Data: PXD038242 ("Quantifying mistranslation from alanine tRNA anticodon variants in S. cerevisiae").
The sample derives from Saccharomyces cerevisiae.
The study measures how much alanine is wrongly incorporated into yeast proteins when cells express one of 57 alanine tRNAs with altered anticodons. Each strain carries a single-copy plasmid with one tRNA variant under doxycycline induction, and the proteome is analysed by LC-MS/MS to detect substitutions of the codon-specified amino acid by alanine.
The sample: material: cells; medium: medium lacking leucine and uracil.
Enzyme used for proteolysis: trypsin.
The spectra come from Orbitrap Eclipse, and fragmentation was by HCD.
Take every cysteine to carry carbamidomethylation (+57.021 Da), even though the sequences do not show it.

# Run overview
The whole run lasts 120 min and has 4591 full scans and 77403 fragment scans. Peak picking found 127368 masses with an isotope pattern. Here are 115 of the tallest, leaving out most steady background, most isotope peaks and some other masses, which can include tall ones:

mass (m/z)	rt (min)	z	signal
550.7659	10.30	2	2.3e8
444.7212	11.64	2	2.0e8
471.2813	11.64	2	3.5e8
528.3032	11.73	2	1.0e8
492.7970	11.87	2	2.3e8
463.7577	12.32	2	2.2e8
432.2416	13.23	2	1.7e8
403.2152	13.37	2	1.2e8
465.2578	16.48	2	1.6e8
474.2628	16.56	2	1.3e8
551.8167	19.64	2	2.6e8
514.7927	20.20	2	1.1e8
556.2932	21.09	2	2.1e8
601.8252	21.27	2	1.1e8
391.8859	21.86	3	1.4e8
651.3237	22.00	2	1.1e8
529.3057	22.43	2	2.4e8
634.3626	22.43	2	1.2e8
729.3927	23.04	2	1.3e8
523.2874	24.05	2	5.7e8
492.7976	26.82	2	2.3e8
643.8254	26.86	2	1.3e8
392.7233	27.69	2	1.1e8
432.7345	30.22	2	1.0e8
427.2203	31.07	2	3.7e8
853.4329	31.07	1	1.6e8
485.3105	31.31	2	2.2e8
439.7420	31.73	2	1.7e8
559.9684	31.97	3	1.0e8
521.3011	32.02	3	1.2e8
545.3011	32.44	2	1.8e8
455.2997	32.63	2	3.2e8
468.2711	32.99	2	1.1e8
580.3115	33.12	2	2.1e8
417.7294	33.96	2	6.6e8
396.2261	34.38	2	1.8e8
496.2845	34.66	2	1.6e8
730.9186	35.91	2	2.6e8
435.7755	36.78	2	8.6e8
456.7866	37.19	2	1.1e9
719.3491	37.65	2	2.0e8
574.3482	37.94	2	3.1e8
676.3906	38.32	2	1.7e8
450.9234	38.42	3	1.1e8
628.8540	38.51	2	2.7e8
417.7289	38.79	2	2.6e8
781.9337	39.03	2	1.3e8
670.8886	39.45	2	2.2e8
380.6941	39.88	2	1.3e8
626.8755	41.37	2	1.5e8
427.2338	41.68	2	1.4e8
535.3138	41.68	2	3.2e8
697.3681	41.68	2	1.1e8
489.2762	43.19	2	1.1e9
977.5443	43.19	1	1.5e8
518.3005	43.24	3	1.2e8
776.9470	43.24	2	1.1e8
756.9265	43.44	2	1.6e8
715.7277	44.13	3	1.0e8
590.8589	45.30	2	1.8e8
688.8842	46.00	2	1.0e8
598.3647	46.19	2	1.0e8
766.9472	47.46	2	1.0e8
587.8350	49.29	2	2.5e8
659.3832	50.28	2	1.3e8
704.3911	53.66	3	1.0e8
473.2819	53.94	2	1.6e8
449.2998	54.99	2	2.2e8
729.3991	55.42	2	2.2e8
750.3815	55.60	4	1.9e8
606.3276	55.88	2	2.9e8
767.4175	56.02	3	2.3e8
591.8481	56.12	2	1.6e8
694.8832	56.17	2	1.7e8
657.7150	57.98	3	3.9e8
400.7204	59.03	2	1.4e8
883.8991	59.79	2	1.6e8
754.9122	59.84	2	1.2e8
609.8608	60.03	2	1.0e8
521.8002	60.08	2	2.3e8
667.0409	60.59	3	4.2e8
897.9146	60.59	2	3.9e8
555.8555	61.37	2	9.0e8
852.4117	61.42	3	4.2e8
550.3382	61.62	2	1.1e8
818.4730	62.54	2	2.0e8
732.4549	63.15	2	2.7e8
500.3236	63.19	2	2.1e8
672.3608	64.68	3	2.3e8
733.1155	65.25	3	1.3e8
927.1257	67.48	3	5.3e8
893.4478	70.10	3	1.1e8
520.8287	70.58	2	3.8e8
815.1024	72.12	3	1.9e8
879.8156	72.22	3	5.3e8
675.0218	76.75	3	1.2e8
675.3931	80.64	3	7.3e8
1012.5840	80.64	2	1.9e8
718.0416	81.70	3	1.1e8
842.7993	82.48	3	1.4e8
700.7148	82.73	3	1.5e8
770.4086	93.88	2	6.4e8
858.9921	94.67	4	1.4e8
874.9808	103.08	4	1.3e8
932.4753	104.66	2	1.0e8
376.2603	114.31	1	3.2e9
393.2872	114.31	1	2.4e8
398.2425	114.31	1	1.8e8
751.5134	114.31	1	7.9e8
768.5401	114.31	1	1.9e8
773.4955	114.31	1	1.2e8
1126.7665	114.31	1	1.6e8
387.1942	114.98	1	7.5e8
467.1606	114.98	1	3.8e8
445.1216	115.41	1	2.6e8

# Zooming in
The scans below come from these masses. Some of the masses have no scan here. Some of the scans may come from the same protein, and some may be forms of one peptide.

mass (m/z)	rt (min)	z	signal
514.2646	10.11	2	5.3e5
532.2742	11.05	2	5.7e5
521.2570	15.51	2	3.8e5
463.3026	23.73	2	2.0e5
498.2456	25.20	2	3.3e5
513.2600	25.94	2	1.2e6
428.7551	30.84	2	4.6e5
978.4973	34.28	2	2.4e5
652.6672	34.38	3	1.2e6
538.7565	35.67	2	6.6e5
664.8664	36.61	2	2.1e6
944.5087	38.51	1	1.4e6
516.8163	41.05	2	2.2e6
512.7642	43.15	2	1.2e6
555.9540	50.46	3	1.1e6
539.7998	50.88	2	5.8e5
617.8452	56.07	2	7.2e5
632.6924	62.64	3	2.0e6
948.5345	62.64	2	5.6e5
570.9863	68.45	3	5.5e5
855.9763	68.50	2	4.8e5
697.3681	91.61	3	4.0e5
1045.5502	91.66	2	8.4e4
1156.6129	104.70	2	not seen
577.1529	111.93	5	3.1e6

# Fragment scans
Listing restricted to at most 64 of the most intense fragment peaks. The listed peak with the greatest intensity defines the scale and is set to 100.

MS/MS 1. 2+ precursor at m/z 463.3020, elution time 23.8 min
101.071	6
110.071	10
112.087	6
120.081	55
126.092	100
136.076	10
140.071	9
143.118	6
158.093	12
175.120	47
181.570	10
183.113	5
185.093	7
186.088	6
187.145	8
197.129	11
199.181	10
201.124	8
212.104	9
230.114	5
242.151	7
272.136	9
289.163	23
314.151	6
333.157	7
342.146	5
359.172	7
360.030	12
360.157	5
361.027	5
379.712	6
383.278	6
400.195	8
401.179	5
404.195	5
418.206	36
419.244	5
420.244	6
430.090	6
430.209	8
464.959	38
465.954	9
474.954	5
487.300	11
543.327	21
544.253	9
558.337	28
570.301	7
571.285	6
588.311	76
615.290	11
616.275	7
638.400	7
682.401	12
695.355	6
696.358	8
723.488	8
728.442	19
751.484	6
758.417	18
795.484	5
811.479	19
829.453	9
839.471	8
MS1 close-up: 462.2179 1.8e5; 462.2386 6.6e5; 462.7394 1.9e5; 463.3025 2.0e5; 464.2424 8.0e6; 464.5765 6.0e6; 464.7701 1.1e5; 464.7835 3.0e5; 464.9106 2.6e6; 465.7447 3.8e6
Sequence: IIRPSALR (prob. 0.90)
Protein: Ribosome biogenesis protein NSA2 (NSA2, P40078)
Marked peaks: y1 = 175.12, y5 = 543.33, b3 = 383.28, b6 = 638.40, b7 = 751.48, y1-NH3 = 158.09, y6-NH3 = 682.40, y7-NH3 = 795.48, a2 = 199.18, a7 = 723.49, imm. R-NH3 = 112.09

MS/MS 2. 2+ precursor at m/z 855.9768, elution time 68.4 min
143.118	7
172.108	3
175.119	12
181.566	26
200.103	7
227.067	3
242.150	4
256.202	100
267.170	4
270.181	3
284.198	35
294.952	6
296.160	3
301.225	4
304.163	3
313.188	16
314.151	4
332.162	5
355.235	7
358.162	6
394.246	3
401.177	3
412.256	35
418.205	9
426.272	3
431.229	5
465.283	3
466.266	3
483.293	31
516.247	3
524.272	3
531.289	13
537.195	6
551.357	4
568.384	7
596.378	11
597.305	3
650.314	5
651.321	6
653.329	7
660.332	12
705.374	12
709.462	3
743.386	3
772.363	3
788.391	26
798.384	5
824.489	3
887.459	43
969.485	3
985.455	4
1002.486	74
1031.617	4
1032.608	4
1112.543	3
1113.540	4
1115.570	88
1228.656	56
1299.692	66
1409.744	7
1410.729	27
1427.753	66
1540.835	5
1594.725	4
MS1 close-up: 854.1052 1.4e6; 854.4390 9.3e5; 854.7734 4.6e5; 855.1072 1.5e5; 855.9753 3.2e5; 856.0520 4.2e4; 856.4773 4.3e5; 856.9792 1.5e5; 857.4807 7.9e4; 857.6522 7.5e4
Sequence: K(ac)IQALLDVQELNER (prob. 0.99)
Protein: Ribosome quality control complex subunit 2 (RQC2, Q12532)
Marked peaks: y1 = 175.12, y2 = 304.16, y3 = 418.21, y4 = 531.29, y5 = 660.33, y6 = 788.39, y7 = 887.46, y8 = 1002.49, y9 = 1115.57, y10 = 1228.66, y11 = 1299.69, y12 = 1427.75, y13 = 1540.84, b2 = 284.20, b3 = 412.26, b4 = 483.29, b5 = 596.38, b6 = 709.46, b7 = 824.49, y3-NH3 = 401.18, y8-NH3 = 985.46, y12-H2O = 1409.74, y12-NH3 = 1410.73, y12-H2O^2 = 705.37, b2-NH3 = 267.17, b3-H2O = 394.25, b4-H2O = 465.28, b4-NH3 = 466.27, a1 = 143.12, a2 = 256.20, a5 = 568.38, internal QA-CO = 172.11, internal QA = 200.10, internal IQ = 242.15, internal IQA = 313.19, internal IQAL = 426.27

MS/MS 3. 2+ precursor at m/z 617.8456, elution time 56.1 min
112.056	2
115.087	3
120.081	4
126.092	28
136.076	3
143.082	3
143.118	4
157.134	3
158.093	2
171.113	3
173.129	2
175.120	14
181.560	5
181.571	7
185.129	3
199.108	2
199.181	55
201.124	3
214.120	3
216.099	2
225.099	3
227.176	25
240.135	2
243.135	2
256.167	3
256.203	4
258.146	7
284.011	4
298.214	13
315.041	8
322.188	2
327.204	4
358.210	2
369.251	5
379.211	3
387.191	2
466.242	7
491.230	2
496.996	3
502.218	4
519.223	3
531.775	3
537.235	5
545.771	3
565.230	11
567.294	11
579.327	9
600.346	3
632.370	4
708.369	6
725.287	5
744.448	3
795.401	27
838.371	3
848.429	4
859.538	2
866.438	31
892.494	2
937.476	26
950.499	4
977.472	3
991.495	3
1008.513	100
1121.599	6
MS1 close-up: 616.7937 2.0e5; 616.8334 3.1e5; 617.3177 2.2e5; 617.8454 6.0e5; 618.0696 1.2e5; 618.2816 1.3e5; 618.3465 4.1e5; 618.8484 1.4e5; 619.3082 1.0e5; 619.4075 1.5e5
Sequence: IIAAASELSGFR (prob. 0.99)
Protein: Cytosolic Fe-S cluster assembly factor NAR1 (NAR1, P23503)
Marked peaks: y1 = 175.12, y2 = 322.19, y3 = 379.21, y4 = 466.24, y5 = 579.33, y6 = 708.37, y7 = 795.40, y8 = 866.44, y9 = 937.48, y10 = 1008.51, y11 = 1121.60, b2 = 227.18, b3 = 298.21, b4 = 369.25, y1-NH3 = 158.09, y8-H2O = 848.43, y10-NH3 = 991.50, a2 = 199.18, internal AA-CO = 115.09, internal AA = 143.08, internal IA-CO = 157.13, internal LS-CO = 173.13, internal IA = 185.13, internal LS = 201.12, internal AAA = 214.12, internal LSG-H2O = 240.14, internal EL = 243.14, internal IAA = 256.17, internal LSG = 258.15, internal IAAA = 327.20, internal ELSG = 387.19, imm. F = 120.08

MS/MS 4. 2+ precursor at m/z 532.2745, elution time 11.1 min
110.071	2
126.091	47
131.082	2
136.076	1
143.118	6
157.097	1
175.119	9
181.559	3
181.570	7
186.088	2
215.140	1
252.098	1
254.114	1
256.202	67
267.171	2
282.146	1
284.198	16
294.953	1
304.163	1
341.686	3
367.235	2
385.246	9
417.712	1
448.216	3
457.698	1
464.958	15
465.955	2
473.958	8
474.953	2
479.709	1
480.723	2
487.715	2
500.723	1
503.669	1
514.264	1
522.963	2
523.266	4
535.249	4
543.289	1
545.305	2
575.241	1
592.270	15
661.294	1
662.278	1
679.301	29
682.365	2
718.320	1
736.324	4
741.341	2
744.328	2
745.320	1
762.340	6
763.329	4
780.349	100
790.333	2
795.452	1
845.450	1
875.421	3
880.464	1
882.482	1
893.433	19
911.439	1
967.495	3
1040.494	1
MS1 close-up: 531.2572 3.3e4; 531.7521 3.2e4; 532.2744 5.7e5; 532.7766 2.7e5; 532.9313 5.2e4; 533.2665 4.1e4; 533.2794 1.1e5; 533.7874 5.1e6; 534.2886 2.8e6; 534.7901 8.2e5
Sequence: K(ac)LTSGSGSER (prob. 0.99)
Protein: Cytosolic Fe-S cluster assembly factor NAR1 (NAR1, P23503)
Marked peaks: y1 = 175.12, y2 = 304.16, y4 = 448.22, y5 = 535.25, y6 = 592.27, y7 = 679.30, y8 = 780.35, y9 = 893.43, b2 = 284.20, b3 = 385.25, y6-NH3 = 575.24, y7-H2O = 661.29, y7-NH3 = 662.28, y8-H2O = 762.34, y8-NH3 = 763.33, y9-H2O = 875.42, b2-NH3 = 267.17, b3-H2O = 367.24, a1 = 143.12, a2 = 256.20, precursor-H2O^2 = 523.27, internal LT = 215.14, imm. K(ac)-NH3 = 126.09

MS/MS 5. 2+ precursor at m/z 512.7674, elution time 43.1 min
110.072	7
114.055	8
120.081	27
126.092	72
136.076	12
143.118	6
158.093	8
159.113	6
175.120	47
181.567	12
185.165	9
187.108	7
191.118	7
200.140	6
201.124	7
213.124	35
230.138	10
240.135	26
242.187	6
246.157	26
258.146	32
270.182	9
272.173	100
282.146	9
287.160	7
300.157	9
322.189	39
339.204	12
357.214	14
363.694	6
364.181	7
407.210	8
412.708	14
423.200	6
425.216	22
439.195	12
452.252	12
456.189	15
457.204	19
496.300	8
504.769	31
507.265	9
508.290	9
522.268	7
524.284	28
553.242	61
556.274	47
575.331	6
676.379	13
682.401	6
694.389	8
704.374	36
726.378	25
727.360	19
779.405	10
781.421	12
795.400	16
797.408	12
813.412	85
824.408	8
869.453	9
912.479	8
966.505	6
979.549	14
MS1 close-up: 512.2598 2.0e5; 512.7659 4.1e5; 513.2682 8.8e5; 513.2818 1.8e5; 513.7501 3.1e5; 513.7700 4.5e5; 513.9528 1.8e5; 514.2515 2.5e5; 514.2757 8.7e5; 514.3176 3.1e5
Sequence: LSPPGWDPR (prob. 0.65) or something unlisted (prob. 0.35)
Protein: Cytosolic Fe-S cluster assembly factor NAR1 (NAR1, P23503), if the peptide is right
Marked peaks: y1 = 175.12, y2 = 272.17, y6 = 727.36, y6^2 = 364.18, y7 = 824.41, y7^2 = 412.71, b2 = 201.12, b5 = 452.25, y1-NH3 = 158.09, a3 = 270.18

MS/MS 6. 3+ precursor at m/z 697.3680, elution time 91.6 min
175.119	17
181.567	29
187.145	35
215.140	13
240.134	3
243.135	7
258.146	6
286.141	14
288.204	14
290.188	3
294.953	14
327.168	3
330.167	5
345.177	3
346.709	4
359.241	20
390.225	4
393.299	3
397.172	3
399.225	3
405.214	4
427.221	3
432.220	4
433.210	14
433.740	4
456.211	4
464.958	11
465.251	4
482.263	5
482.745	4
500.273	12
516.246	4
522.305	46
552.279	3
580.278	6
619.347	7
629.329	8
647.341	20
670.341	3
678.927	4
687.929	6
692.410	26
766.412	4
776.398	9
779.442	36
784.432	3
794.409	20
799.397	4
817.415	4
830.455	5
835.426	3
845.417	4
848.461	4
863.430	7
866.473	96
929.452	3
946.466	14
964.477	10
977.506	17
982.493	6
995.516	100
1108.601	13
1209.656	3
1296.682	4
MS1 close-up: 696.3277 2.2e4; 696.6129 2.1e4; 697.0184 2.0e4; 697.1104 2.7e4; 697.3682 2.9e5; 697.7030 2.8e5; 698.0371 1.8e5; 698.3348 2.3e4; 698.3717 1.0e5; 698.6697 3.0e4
Sequence: TLDK(ac)FFSTIESSK(ac)YALR (prob. 0.90)
Protein: Ribosome quality control complex subunit 2 (RQC2, Q12532)
Marked peaks: y1 = 175.12, y2 = 288.20, y3 = 359.24, y4 = 522.31, y5 = 692.41, y5^2 = 346.71, y6 = 779.44, y6^2 = 390.23, y7 = 866.47, y7^2 = 433.74, y8 = 995.52, y9 = 1108.60, y10 = 1209.66, y11 = 1296.68, b2 = 215.14, b3 = 330.17, b4 = 500.27, b5 = 647.34, b6 = 794.41, b8 = 982.49, y7-H2O = 848.46, y8-H2O = 977.51, b4-H2O = 482.26, b5-H2O = 629.33, b6-H2O = 776.40, b7-H2O = 863.43, b7-H2O^2 = 432.22, b8-H2O = 964.48, b8-H2O^2 = 482.75, a2 = 187.15, a5 = 619.35, a6 = 766.41, internal SK(ac)-H2O = 240.13, internal IE = 243.14, internal SK(ac) = 258.15, internal DK(ac) = 286.14, internal SSK(ac)-H2O = 327.17, internal SSK(ac) = 345.18, internal LDK(ac) = 399.23, internal K(ac)YA = 405.21, internal DK(ac)F = 433.21, internal K(ac)FF = 465.25, internal K(ac)FFS = 552.28, internal DK(ac)FF = 580.28

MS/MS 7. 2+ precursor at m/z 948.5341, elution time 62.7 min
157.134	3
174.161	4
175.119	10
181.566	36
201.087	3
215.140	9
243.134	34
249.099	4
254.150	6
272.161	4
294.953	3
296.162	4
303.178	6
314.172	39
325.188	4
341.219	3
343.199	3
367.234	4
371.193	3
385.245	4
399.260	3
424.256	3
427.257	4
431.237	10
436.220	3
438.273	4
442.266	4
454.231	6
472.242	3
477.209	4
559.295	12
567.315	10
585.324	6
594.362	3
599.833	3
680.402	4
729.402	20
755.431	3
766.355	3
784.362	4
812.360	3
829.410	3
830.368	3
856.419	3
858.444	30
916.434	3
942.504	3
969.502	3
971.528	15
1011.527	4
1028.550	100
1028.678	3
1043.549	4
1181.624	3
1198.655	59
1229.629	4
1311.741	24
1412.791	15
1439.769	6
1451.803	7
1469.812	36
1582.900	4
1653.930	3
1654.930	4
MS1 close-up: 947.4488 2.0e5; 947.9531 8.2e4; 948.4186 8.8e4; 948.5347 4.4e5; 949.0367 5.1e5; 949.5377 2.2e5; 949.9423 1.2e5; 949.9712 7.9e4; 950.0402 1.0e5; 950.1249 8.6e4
Sequence: LEALGTLK(ac)GIEK(ac)QQQR (prob. 0.90)
Protein: Ribosome quality control complex subunit 2 (RQC2, Q12532)
Marked peaks: y1 = 175.12, y2 = 303.18, y3 = 431.24, y4 = 559.30, y5 = 729.40, y6 = 858.44, y7 = 971.53, y8 = 1028.55, y9 = 1198.66, y9^2 = 599.83, y10 = 1311.74, y11 = 1412.79, y12 = 1469.81, y13 = 1582.90, y14 = 1653.93, b2 = 243.13, b3 = 314.17, b4 = 427.26, b6 = 585.32, y8-NH3 = 1011.53, y9-NH3 = 1181.62, y12-H2O = 1451.80, b3-H2O = 296.16, b6-H2O = 567.32, b7-H2O = 680.40, a2 = 215.14, a4 = 399.26, internal EA = 201.09, internal LGT-H2O = 254.15, internal LGT = 272.16, internal LK(ac)G = 341.22, internal ALGT = 343.20, internal TLK(ac)-H2O = 367.23, internal EALG = 371.19, internal TLK(ac) = 385.25, internal GTLK(ac) = 442.27, y14+i = 1654.93

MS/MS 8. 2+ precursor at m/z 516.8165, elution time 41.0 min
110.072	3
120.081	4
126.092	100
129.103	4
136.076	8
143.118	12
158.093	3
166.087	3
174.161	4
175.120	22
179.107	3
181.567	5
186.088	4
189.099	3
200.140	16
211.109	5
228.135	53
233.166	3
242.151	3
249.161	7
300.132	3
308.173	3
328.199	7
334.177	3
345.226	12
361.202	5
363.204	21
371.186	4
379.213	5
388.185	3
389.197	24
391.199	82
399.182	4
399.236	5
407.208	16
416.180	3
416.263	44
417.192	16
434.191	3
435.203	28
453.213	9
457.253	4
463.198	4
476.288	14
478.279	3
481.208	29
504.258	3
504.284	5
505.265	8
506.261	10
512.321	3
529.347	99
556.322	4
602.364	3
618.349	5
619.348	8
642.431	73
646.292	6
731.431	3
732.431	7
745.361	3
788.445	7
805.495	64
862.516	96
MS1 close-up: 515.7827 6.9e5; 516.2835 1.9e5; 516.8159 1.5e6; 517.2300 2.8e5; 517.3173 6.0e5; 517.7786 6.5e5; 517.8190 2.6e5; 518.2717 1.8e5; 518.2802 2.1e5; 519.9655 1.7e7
Sequence: K(ac)GYILAK(ac)R (prob. 0.90)
Protein: Ribosome quality control complex subunit 2 (RQC2, Q12532)
Marked peaks: y1 = 175.12, y2 = 345.23, y3 = 416.26, y4 = 529.35, y5 = 642.43, y6 = 805.50, y7 = 862.52, b2 = 228.14, b3 = 391.20, b4 = 504.28, y1-NH3 = 158.09, y2-NH3 = 328.20, y3-NH3 = 399.24, y4-NH3 = 512.32, b2-NH3 = 211.11, a1 = 143.12, a2 = 200.14, a3 = 363.20, a4 = 476.29, internal AK(ac) = 242.15, internal GYI = 334.18, imm. K(ac)-NH3 = 126.09, imm. Y = 136.08

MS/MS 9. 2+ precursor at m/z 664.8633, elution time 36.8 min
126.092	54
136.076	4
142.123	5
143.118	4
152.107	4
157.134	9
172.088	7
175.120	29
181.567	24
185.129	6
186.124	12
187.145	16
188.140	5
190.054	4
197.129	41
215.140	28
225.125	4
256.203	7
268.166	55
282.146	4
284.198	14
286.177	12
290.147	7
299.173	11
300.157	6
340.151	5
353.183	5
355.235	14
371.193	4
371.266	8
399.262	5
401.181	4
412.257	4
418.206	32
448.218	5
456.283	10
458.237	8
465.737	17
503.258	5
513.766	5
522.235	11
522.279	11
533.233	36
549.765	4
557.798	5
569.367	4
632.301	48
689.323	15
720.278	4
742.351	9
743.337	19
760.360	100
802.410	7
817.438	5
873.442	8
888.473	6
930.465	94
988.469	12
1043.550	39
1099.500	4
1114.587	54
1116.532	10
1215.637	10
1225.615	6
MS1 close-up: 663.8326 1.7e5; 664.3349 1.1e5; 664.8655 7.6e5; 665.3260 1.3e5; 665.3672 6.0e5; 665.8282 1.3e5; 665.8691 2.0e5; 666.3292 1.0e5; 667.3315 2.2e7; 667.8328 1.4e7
Sequence: LTALK(ac)QVDQDR (prob. 0.99)
Protein: Ribosome quality control complex subunit 2 (RQC2, Q12532)
Marked peaks: y1 = 175.12, y2 = 290.15, y3 = 418.21, y4 = 533.23, y5 = 632.30, y6 = 760.36, y7 = 930.47, y7^2 = 465.74, y8 = 1043.55, y8^2 = 522.28, y9 = 1114.59, y9^2 = 557.80, y10 = 1215.64, b2 = 215.14, b3 = 286.18, b4 = 399.26, b5 = 569.37, y3-NH3 = 401.18, y6-H2O = 742.35, y6-NH3 = 743.34, y8-NH3^2 = 513.77, b2-H2O = 197.13, b3-H2O = 268.17, a2 = 187.15, a4 = 371.27, internal AL-CO = 157.13, internal AL = 185.13, internal LK(ac)-CO = 256.20, internal LK(ac) = 284.20, internal K(ac)Q = 299.17, internal ALK(ac) = 355.24, internal LK(ac)Q = 412.26, internal TALK(ac) = 456.28, imm. K(ac)-NH3 = 126.09, imm. K(ac) = 143.12
Another precursor seems to contribute: NVQDAIADAEQR, 2+, precursor 665.33. Ions: y4 = 503.26, y6 = 689.32, y7 = 802.41, y8 = 873.44, y9 = 988.47, y10 = 1116.53

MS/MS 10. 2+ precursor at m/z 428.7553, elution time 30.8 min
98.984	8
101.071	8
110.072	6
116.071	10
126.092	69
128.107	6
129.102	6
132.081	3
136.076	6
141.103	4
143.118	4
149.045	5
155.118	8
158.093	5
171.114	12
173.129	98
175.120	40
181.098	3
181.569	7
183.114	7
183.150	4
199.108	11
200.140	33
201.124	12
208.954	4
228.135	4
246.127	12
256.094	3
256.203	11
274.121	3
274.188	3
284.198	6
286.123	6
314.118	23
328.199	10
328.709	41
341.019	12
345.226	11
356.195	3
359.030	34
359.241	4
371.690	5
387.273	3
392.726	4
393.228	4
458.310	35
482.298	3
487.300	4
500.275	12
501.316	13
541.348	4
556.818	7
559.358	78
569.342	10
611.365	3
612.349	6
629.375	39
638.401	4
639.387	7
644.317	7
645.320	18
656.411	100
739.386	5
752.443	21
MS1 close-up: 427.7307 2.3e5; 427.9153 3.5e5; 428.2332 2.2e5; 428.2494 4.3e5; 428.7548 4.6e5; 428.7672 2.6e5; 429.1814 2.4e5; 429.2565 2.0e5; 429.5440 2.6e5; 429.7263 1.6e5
Sequence: NIQNLVR (prob. 0.99)
Protein: Cytosolic Fe-S cluster assembly factor NAR1 (NAR1, P23503)
Marked peaks: y1 = 175.12, y2 = 274.19, y3 = 387.27, y4 = 501.32, y5 = 629.38, b2 = 228.14, b3 = 356.20, y1-NH3 = 158.09, y5-NH3 = 612.35, a2 = 200.14, a3 = 328.20, imm. Q = 101.07

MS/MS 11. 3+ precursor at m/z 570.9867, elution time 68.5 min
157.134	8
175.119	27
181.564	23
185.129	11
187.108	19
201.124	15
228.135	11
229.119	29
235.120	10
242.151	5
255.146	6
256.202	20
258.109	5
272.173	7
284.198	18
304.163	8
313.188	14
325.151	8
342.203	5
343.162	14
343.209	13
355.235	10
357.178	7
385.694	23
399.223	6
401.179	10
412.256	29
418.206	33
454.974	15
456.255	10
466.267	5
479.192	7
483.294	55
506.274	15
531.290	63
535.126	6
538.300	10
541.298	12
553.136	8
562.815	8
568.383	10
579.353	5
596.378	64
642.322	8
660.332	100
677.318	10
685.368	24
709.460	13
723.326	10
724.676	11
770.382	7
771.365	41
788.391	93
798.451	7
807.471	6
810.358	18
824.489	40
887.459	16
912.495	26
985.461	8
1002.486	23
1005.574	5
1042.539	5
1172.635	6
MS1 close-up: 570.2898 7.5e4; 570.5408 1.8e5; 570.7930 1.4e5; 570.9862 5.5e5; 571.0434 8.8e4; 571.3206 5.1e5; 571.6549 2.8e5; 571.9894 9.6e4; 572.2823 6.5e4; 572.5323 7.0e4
Same neutral mass as scan 2, at another charge and at about the same time. Recurring here: scan 2's y1, y2, y3, y4, y5, y6, y7 and y8.
Sequence: K(ac)IQALLDVQELNER (prob. 0.90) or (ac)-KIQALLDVQELNER (prob. 0.10)
These differ only in where the modification sits.
Protein: Ribosome quality control complex subunit 2 (RQC2, Q12532)
Marked peaks for the leading candidate: y1 = 175.12, y2 = 304.16, y3 = 418.21, y4 = 531.29, y5 = 660.33, y6 = 788.39, y7 = 887.46, y8 = 1002.49, b2 = 284.20, b3 = 412.26, b4 = 483.29, b4^2 = 242.15, b5 = 596.38, b6 = 709.46, b6^2 = 355.24, b7 = 824.49, y3-NH3 = 401.18, y5-H2O = 642.32, y6-H2O = 770.38, y6-NH3 = 771.37, y6-H2O^2 = 385.69, y8-NH3 = 985.46, b4-NH3 = 466.27, b5-NH3 = 579.35, a2 = 256.20, a5 = 568.38, internal AL-CO = 157.13, internal AL = 185.13, internal LD-CO = 201.12, internal VQ = 228.14, internal LD = 229.12, internal QE = 258.11, internal IQA = 313.19, internal LLD = 342.20, internal DVQ = 343.16, internal VQE = 357.18

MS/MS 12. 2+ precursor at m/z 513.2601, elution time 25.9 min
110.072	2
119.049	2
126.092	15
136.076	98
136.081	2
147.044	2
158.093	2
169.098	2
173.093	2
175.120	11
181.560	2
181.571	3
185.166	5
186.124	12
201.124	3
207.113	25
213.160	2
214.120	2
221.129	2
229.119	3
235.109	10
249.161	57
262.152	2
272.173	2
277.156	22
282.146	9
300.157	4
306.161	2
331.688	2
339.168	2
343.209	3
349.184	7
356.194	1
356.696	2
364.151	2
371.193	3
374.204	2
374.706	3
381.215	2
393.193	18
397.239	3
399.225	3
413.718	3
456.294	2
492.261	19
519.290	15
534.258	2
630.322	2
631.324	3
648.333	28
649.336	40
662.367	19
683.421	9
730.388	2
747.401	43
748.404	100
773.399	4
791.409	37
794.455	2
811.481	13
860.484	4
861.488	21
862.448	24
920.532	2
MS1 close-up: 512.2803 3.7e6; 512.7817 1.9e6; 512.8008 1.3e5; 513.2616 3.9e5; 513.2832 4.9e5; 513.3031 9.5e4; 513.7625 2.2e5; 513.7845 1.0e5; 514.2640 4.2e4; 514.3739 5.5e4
Sequence: YAEK(ac)VSMR (prob. 0.99)
Protein: Ribosome biogenesis protein NSA2 (NSA2, P40078)
Marked peaks: y1 = 175.12, y2 = 306.16, y3 = 393.19, y4 = 492.26, y5 = 662.37, y5^2 = 331.69, y6 = 791.41, y7 = 862.45, b2 = 235.11, b3 = 364.15, b4 = 534.26, y1-NH3 = 158.09, y6-H2O = 773.40, a2 = 207.11, internal AEK(ac) = 371.19, internal EK(ac)V-H2O = 381.22, internal EK(ac)V = 399.23, imm. K(ac)-NH3 = 126.09, imm. Y = 136.08

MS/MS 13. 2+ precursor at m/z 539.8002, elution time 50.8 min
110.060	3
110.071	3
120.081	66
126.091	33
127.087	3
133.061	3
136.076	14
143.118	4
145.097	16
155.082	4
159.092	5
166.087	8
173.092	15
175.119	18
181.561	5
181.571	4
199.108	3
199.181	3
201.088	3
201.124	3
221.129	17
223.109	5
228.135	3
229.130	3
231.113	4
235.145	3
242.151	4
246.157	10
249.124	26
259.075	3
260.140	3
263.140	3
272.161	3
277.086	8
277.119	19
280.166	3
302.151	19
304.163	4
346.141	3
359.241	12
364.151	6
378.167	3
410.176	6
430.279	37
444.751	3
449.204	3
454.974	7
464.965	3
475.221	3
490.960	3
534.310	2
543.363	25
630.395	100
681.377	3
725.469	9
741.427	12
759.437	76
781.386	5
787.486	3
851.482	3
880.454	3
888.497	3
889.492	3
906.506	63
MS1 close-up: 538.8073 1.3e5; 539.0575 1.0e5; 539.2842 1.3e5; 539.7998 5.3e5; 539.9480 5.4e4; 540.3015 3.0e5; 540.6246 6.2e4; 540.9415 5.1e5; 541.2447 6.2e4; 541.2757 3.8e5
Sequence: ATFESLAIAR (prob. 0.99)
Protein: Cytosolic Fe-S cluster assembly factor NAR1 (NAR1, P23503)
Marked peaks: y1 = 175.12, y2 = 246.16, y3 = 359.24, y4 = 430.28, y5 = 543.36, y6 = 630.40, y7 = 759.44, y8 = 906.51, b2 = 173.09, b4 = 449.20, y2-NH3 = 229.13, y7-H2O = 741.43, y8-H2O = 888.50, y8-H2O^2 = 444.75, b2-H2O = 155.08, b3-H2O = 302.15, a2 = 145.10, internal SL = 201.12, internal TF-CO = 221.13, internal TF-H2O = 231.11, internal TF = 249.12, internal SLA = 272.16, internal FE = 277.12, internal FES-H2O = 346.14, internal FES = 364.15, internal TFE = 378.17, imm. F = 120.08

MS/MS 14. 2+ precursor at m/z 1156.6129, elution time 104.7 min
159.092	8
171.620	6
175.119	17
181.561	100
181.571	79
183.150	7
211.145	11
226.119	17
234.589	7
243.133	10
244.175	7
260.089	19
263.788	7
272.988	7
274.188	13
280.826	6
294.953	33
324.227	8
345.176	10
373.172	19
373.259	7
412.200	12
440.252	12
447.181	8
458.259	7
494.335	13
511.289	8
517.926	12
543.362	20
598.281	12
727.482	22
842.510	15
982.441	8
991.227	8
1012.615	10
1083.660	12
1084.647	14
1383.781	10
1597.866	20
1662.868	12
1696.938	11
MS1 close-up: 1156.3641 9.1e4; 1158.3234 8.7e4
Sequence: no confident match

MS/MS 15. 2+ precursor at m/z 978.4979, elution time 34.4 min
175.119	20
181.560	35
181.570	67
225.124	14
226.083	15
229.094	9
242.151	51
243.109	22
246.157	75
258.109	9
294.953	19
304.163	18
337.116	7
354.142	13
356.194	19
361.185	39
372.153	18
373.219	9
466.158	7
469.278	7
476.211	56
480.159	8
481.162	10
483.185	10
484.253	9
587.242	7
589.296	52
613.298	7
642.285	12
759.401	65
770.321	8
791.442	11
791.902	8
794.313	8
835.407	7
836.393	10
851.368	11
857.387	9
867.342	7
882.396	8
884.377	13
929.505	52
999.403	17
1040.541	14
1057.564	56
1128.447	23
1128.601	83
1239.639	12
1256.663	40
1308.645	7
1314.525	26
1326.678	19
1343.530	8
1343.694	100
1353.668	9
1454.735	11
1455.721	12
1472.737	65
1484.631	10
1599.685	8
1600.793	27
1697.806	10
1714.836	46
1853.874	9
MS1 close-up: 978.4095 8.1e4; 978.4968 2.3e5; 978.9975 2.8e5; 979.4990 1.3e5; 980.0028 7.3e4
Sequence: IQNQESQAQK(ac)K(ac)IDDAR (prob. 0.90)
Protein: Ribosome quality control complex subunit 2 (RQC2, Q12532)
Marked peaks: y1 = 175.12, y2 = 246.16, y3 = 361.19, y4 = 476.21, y5 = 589.30, y6 = 759.40, y7 = 929.51, y8 = 1057.56, y9 = 1128.60, y10 = 1256.66, y11 = 1343.69, y12 = 1472.74, y13 = 1600.79, y14 = 1714.84, b2 = 242.15, b3 = 356.19, b4 = 484.25, b5 = 613.30, y8-NH3 = 1040.54, y10-NH3 = 1239.64, y11-NH3 = 1326.68, y12-H2O = 1454.74, y12-NH3 = 1455.72, y13-H2O^2 = 791.90, y14-NH3 = 1697.81, b2-NH3 = 225.12, b8-NH3 = 882.40, internal QN = 243.11, internal QE = 258.11, internal NQE-H2O = 354.14, internal NQE = 372.15, internal QK(ac)K(ac) = 469.28

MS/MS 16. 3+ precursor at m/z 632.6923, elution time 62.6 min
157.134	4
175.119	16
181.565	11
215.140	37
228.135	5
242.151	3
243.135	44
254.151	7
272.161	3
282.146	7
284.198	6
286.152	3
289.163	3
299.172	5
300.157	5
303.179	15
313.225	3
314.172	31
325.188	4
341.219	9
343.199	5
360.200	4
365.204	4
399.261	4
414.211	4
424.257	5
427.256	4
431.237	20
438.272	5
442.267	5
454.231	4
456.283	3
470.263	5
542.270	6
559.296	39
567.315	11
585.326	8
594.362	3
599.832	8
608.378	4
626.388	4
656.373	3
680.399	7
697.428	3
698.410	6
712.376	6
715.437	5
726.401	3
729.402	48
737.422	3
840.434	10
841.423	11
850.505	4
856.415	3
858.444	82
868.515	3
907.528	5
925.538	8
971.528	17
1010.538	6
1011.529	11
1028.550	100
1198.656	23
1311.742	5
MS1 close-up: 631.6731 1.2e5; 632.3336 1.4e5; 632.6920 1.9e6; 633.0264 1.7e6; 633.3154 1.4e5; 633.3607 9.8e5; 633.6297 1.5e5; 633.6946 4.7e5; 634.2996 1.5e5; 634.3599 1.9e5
The same neutral mass as scan 7, in a different charge state and at about the same time. Recurring here: scan 7's y4, y5, y6, y7, y8, y9, y9^2 and y10.
Sequence: LEALGTLK(ac)GIEK(ac)QQQR (prob. 0.90)
Protein: Ribosome quality control complex subunit 2 (RQC2, Q12532)
Marked peaks: y1 = 175.12, y2 = 303.18, y3 = 431.24, y4 = 559.30, y5 = 729.40, y5^2 = 365.20, y6 = 858.44, y7 = 971.53, y8 = 1028.55, y9 = 1198.66, y9^2 = 599.83, y10 = 1311.74, y10^2 = 656.37, b2 = 243.14, b3 = 314.17, b4 = 427.26, b6 = 585.33, b7 = 698.41, b8 = 868.52, b9 = 925.54, y2-NH3 = 286.15, y3-NH3 = 414.21, y4-NH3 = 542.27, y5-NH3 = 712.38, y6-H2O = 840.43, y6-NH3 = 841.42, y8-H2O = 1010.54, y8-NH3 = 1011.53, y12-H2O^2 = 726.40, b6-H2O = 567.32, b7-H2O = 680.40, b8-H2O = 850.51, b9-H2O = 907.53, a2 = 215.14, a4 = 399.26, internal K(ac)G = 228.14, internal ALG = 242.15, internal LGT-H2O = 254.15, internal LGT = 272.16, internal EK(ac)-H2O = 282.15, internal LK(ac) = 284.20, internal K(ac)Q = 299.17, internal EK(ac) = 300.16, internal LK(ac)G = 341.22, internal ALGT = 343.20, internal GTLK(ac) = 442.27, internal K(ac)GIE = 470.26

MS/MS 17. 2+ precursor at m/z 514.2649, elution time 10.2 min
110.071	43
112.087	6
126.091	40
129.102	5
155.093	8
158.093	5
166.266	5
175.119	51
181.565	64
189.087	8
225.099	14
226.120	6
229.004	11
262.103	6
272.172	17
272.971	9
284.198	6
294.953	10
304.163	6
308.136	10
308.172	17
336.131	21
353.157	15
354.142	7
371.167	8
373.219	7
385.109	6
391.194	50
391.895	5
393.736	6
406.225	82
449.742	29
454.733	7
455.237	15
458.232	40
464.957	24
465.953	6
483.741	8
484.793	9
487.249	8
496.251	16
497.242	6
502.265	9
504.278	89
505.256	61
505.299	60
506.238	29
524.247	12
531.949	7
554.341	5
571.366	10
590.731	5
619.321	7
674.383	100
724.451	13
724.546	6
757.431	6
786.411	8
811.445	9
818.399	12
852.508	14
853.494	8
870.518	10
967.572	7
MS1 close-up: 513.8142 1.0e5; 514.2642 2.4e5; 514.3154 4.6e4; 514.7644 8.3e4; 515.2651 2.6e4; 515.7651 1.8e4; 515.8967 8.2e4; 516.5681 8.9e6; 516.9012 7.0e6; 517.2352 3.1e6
Sequence: ESHK(ac)ISER (prob. 0.99)
Protein: Ribosome biogenesis protein NSA2 (NSA2, P40078)
Marked peaks: y1 = 175.12, y2 = 304.16, y3 = 391.19, y4 = 504.28, y5 = 674.38, y6 = 811.45, y6^2 = 406.23, y7^2 = 449.74, b3 = 354.14, b4 = 524.25, y1-NH3 = 158.09, y4-NH3 = 487.25, b3-H2O = 336.13, b4-H2O = 506.24, b5-H2O = 619.32, a2 = 189.09, a4 = 496.25, precursor-H2O^2 = 505.26, internal SH = 225.10, internal K(ac)I = 284.20, internal HK(ac) = 308.17, imm. H = 110.07, imm. R-NH3 = 112.09, imm. K(ac)-NH3 = 126.09

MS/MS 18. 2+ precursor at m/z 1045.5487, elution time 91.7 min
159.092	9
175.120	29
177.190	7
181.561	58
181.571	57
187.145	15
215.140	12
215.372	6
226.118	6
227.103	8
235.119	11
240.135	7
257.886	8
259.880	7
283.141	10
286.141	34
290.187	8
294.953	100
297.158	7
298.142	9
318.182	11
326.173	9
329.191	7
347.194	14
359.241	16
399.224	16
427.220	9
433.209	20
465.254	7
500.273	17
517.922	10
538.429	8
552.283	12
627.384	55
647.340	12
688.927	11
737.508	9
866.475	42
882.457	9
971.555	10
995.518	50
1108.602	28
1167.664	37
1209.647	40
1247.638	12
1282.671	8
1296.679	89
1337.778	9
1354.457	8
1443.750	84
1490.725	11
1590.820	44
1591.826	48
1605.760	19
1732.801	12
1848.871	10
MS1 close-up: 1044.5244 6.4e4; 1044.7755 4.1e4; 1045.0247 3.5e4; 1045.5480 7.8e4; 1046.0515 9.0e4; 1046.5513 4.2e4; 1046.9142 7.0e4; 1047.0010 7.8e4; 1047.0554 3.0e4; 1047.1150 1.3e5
The same neutral mass as scan 6, at another charge and at about the same time. The peaks in common include that scan's b5, y1, y3, y7, y8, y9, y10 and y11.
Sequence: TLDK(ac)FFSTIESSK(ac)YALR (prob. 0.90)
Protein: Ribosome quality control complex subunit 2 (RQC2, Q12532)
Marked peaks: y1 = 175.12, y3 = 359.24, y7 = 866.48, y8 = 995.52, y9 = 1108.60, y10 = 1209.65, y11 = 1296.68, y12 = 1443.75, y13 = 1590.82, b2 = 215.14, b4 = 500.27, b5 = 647.34, a2 = 187.15, internal LDK(ac) = 399.22, internal DK(ac)F = 433.21, internal K(ac)FF = 465.25, internal K(ac)FFS = 552.28, y13+i = 1591.83

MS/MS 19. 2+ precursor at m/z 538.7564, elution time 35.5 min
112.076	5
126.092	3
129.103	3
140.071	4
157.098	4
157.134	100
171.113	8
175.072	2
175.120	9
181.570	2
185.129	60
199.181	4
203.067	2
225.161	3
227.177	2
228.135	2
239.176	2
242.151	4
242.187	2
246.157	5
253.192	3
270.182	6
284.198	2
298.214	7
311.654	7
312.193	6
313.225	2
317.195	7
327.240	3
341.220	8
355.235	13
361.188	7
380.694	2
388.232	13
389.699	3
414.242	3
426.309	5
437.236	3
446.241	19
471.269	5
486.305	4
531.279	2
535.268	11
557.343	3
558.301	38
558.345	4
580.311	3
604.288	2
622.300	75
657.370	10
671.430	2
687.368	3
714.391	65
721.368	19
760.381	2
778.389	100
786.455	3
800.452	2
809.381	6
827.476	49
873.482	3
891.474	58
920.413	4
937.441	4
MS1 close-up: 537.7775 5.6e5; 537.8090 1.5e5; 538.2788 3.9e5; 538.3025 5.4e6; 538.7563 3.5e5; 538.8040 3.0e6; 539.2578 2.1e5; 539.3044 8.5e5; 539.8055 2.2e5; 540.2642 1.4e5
Sequence: (ac)-PQNDYIER (prob. 0.90)
Protein: Ribosome biogenesis protein NSA2 (NSA2, P40078)
Marked peaks: y1 = 175.12, y4 = 580.31, y6 = 809.38, y7 = 937.44, b1 = 140.07, y7-NH3 = 920.41, a1 = 112.08

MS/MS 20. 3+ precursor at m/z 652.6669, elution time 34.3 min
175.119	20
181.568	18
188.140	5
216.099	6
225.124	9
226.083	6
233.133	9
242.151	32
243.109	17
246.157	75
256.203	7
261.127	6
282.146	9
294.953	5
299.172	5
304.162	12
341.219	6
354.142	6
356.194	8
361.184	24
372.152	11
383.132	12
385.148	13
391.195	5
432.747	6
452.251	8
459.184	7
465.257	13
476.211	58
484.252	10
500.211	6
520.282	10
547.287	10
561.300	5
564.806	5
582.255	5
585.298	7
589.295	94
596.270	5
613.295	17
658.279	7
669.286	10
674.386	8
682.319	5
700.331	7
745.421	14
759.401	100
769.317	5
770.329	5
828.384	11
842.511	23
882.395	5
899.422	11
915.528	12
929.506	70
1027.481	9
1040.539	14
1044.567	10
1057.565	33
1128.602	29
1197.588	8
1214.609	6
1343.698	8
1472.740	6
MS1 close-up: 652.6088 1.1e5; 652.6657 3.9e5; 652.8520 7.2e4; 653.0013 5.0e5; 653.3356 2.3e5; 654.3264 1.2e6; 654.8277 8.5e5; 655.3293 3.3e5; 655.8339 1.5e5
Same neutral mass as scan 15, in a different charge state and at about the same time. Recurring here: that scan's y4, y5, y6, y7, y8, y9, y11 and y12.
Sequence: IQNQESQAQK(ac)K(ac)IDDAR (prob. 0.90)
Protein: Ribosome quality control complex subunit 2 (RQC2, Q12532)
Marked peaks: y1 = 175.12, y2 = 246.16, y3 = 361.18, y4 = 476.21, y5 = 589.30, y6 = 759.40, y7 = 929.51, y7^2 = 465.26, y8 = 1057.57, y9 = 1128.60, y9^2 = 564.81, y11 = 1343.70, y12 = 1472.74, b2 = 242.15, b3 = 356.19, b4 = 484.25, b5 = 613.30, b6 = 700.33, b7 = 828.38, b8 = 899.42, b9 = 1027.48, b10 = 1197.59, y4-NH3 = 459.18, y8-NH3 = 1040.54, y8-H2O^2 = 520.28, b2-NH3 = 225.12, b5-NH3 = 596.27, b6-H2O = 682.32, b8-NH3 = 882.40, a5 = 585.30, internal SQ = 216.10, internal QN = 243.11, internal QK(ac) = 299.17, internal K(ac)K(ac) = 341.22, internal NQE-H2O = 354.14, internal NQE = 372.15, internal QNQE = 500.21

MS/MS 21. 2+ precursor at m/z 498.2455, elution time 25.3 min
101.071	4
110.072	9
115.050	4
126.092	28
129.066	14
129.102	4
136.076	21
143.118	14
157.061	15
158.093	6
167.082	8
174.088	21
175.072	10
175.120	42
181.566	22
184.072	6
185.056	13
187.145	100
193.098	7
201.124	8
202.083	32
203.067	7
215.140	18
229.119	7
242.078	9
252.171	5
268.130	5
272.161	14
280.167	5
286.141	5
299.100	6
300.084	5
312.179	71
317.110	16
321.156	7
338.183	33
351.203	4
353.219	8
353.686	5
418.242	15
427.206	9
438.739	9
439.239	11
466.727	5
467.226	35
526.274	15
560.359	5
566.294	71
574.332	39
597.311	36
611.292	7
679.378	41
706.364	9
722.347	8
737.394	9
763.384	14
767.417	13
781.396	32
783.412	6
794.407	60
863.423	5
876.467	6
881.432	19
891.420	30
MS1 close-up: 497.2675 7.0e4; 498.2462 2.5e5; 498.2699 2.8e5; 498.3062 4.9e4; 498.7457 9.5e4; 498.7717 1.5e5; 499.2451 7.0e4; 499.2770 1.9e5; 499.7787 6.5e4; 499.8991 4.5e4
Sequence: NSDIVEYR (prob. 0.99)
Protein: Cytosolic Fe-S cluster assembly factor NAR1 (NAR1, P23503)
Marked peaks: y1 = 175.12, y2 = 338.18, y3 = 467.23, y4 = 566.29, y5 = 679.38, y6 = 794.41, y7 = 881.43, b2 = 202.08, b3 = 317.11, y1-NH3 = 158.09, y2-NH3 = 321.16, y7-H2O = 863.42, b2-H2O = 184.07, b2-NH3 = 185.06, b3-H2O = 299.10, b3-NH3 = 300.08, a2 = 174.09, imm. Y = 136.08

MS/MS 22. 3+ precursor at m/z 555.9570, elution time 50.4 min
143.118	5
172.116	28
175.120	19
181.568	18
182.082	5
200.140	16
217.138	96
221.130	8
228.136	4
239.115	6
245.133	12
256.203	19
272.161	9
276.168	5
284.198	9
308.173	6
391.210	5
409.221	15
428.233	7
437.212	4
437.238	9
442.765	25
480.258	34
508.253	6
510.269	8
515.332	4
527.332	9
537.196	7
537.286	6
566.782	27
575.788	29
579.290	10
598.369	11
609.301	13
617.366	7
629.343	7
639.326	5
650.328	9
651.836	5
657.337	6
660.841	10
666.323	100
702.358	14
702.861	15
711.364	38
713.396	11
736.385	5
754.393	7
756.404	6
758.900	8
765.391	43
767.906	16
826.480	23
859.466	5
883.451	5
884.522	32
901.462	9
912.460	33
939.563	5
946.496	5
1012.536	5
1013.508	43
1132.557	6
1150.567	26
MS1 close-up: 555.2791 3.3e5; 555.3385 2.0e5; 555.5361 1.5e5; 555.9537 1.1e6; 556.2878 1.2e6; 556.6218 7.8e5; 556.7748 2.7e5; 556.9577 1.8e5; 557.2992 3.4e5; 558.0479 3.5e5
Sequence: MITK(ac)HTFVGEGFTR (prob. 0.99)
Protein: Ribosome biogenesis protein NSA2 (NSA2, P40078)
Marked peaks: y1 = 175.12, y2 = 276.17, y4 = 480.26, y5 = 609.30, y6 = 666.32, y7 = 765.39, y8 = 912.46, y9 = 1013.51, y10 = 1150.57, y10^2 = 575.79, y11^2 = 660.84, y12^2 = 711.36, y13^2 = 767.91, b2 = 245.13, b6 = 754.39, b7 = 901.46, y10-H2O = 1132.56, y10-H2O^2 = 566.78, y11-H2O^2 = 651.84, y12-H2O^2 = 702.36, y13-H2O^2 = 758.90, b6-H2O = 736.39, b7-H2O = 883.45, a2 = 217.14, internal HT = 239.12, internal TK(ac) = 272.16, internal K(ac)H = 308.17, internal TK(ac)H-H2O = 391.21, internal TK(ac)H = 409.22, internal TK(ac)HT = 510.27, imm. K(ac) = 143.12, y12-H2O^2+i = 702.86

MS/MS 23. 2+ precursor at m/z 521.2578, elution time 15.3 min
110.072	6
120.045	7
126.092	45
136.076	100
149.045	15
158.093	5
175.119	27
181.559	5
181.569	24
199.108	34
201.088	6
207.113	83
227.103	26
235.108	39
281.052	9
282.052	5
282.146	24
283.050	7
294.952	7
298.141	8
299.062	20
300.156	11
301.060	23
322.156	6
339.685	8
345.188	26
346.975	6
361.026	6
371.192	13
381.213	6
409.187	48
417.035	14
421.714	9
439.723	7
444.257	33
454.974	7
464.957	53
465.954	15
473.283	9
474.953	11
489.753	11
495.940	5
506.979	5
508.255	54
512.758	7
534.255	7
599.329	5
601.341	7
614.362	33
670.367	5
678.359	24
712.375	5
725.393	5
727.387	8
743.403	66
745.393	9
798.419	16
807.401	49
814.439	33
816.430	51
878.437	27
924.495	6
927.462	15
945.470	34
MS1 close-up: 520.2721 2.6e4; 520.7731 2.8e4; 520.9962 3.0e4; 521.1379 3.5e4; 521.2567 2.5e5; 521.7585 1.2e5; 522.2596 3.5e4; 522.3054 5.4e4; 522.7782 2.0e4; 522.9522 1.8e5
Against scan 12, this peptide measures about 16.00 Da heavier. Recurring here: scan 12's b2, b4 and y1. Moved by the same mass, divided by the ion's charge: scan 12's y2 to 322.16, y3 to 409.19, y4 to 508.26, y5 to 678.36, y5^2 to 339.69.
Sequence: YAEK(ac)VSM(ox)R (prob. 0.99)
Protein: Ribosome biogenesis protein NSA2 (NSA2, P40078)
Marked peaks: y1 = 175.12, y2 = 322.16, y3 = 409.19, y4 = 508.26, y5 = 678.36, y5^2 = 339.69, y6 = 807.40, y7 = 878.44, y7^2 = 439.72, b2 = 235.11, b4 = 534.26, y1-NH3 = 158.09, y3-CH4SO = 345.19, y4-CH4SO = 444.26, y5-CH4SO = 614.36, y6-CH4SO = 743.40, y7-CH4SO = 814.44, a2 = 207.11, internal AEK(ac) = 371.19, imm. K(ac)-NH3 = 126.09, imm. Y = 136.08

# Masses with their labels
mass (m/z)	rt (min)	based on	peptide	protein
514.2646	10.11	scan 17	ESHK(ac)ISER	NSA2
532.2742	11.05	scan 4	K(ac)LTSGSGSER	NAR1
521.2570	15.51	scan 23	YAEK(ac)VSM(ox)R	NSA2
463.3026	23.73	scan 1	IIRPSALR	NSA2
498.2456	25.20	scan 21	NSDIVEYR	NAR1
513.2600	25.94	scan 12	YAEK(ac)VSMR	NSA2
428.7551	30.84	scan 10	NIQNLVR	NAR1
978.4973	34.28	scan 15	IQNQESQAQK(ac)K(ac)IDDAR	RQC2
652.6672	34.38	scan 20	IQNQESQAQK(ac)K(ac)IDDAR	RQC2
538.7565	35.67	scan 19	(ac)-PQNDYIER	NSA2
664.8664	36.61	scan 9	LTALK(ac)QVDQDR	RQC2
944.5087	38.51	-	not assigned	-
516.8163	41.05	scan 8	K(ac)GYILAK(ac)R	RQC2
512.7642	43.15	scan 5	LSPPGWDPR (uncertain)	NAR1, if the peptide is right
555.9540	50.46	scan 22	MITK(ac)HTFVGEGFTR	NSA2
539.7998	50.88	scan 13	ATFESLAIAR	NAR1
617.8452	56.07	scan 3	IIAAASELSGFR	NAR1
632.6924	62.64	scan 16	LEALGTLK(ac)GIEK(ac)QQQR	RQC2
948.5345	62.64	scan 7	LEALGTLK(ac)GIEK(ac)QQQR	RQC2
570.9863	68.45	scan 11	K(ac)IQALLDVQELNER (site uncertain)	RQC2
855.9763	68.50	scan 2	K(ac)IQALLDVQELNER	RQC2
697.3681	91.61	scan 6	TLDK(ac)FFSTIESSK(ac)YALR	RQC2
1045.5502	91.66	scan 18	TLDK(ac)FFSTIESSK(ac)YALR	RQC2
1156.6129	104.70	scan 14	not assigned	-
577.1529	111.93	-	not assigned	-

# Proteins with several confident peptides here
- Scans 1, 12, 17, 19, 22 and 23: 5 peptides of Ribosome biogenesis protein NSA2 (NSA2, P40078). These scans cover residues 2-9, 31-38, 55-62, 150-163 and 171-178 of its 261 residues.
- Scans 2, 6, 7, 8, 9, 11, 15, 16, 18 and 20: 6 peptides of Ribosome quality control complex subunit 2 (RQC2, Q12532). These scans cover residues 89-99, 282-289, 336-368, 374-387 and 863-878 of its 1038 residues.
- Scans 3, 4, 10, 13 and 21: 5 peptides of Cytosolic Fe-S cluster assembly factor NAR1 (NAR1, P23503). These scans cover residues 211-220, 328-335 and 342-370 of its 491 residues. Scan 5 may belong here too.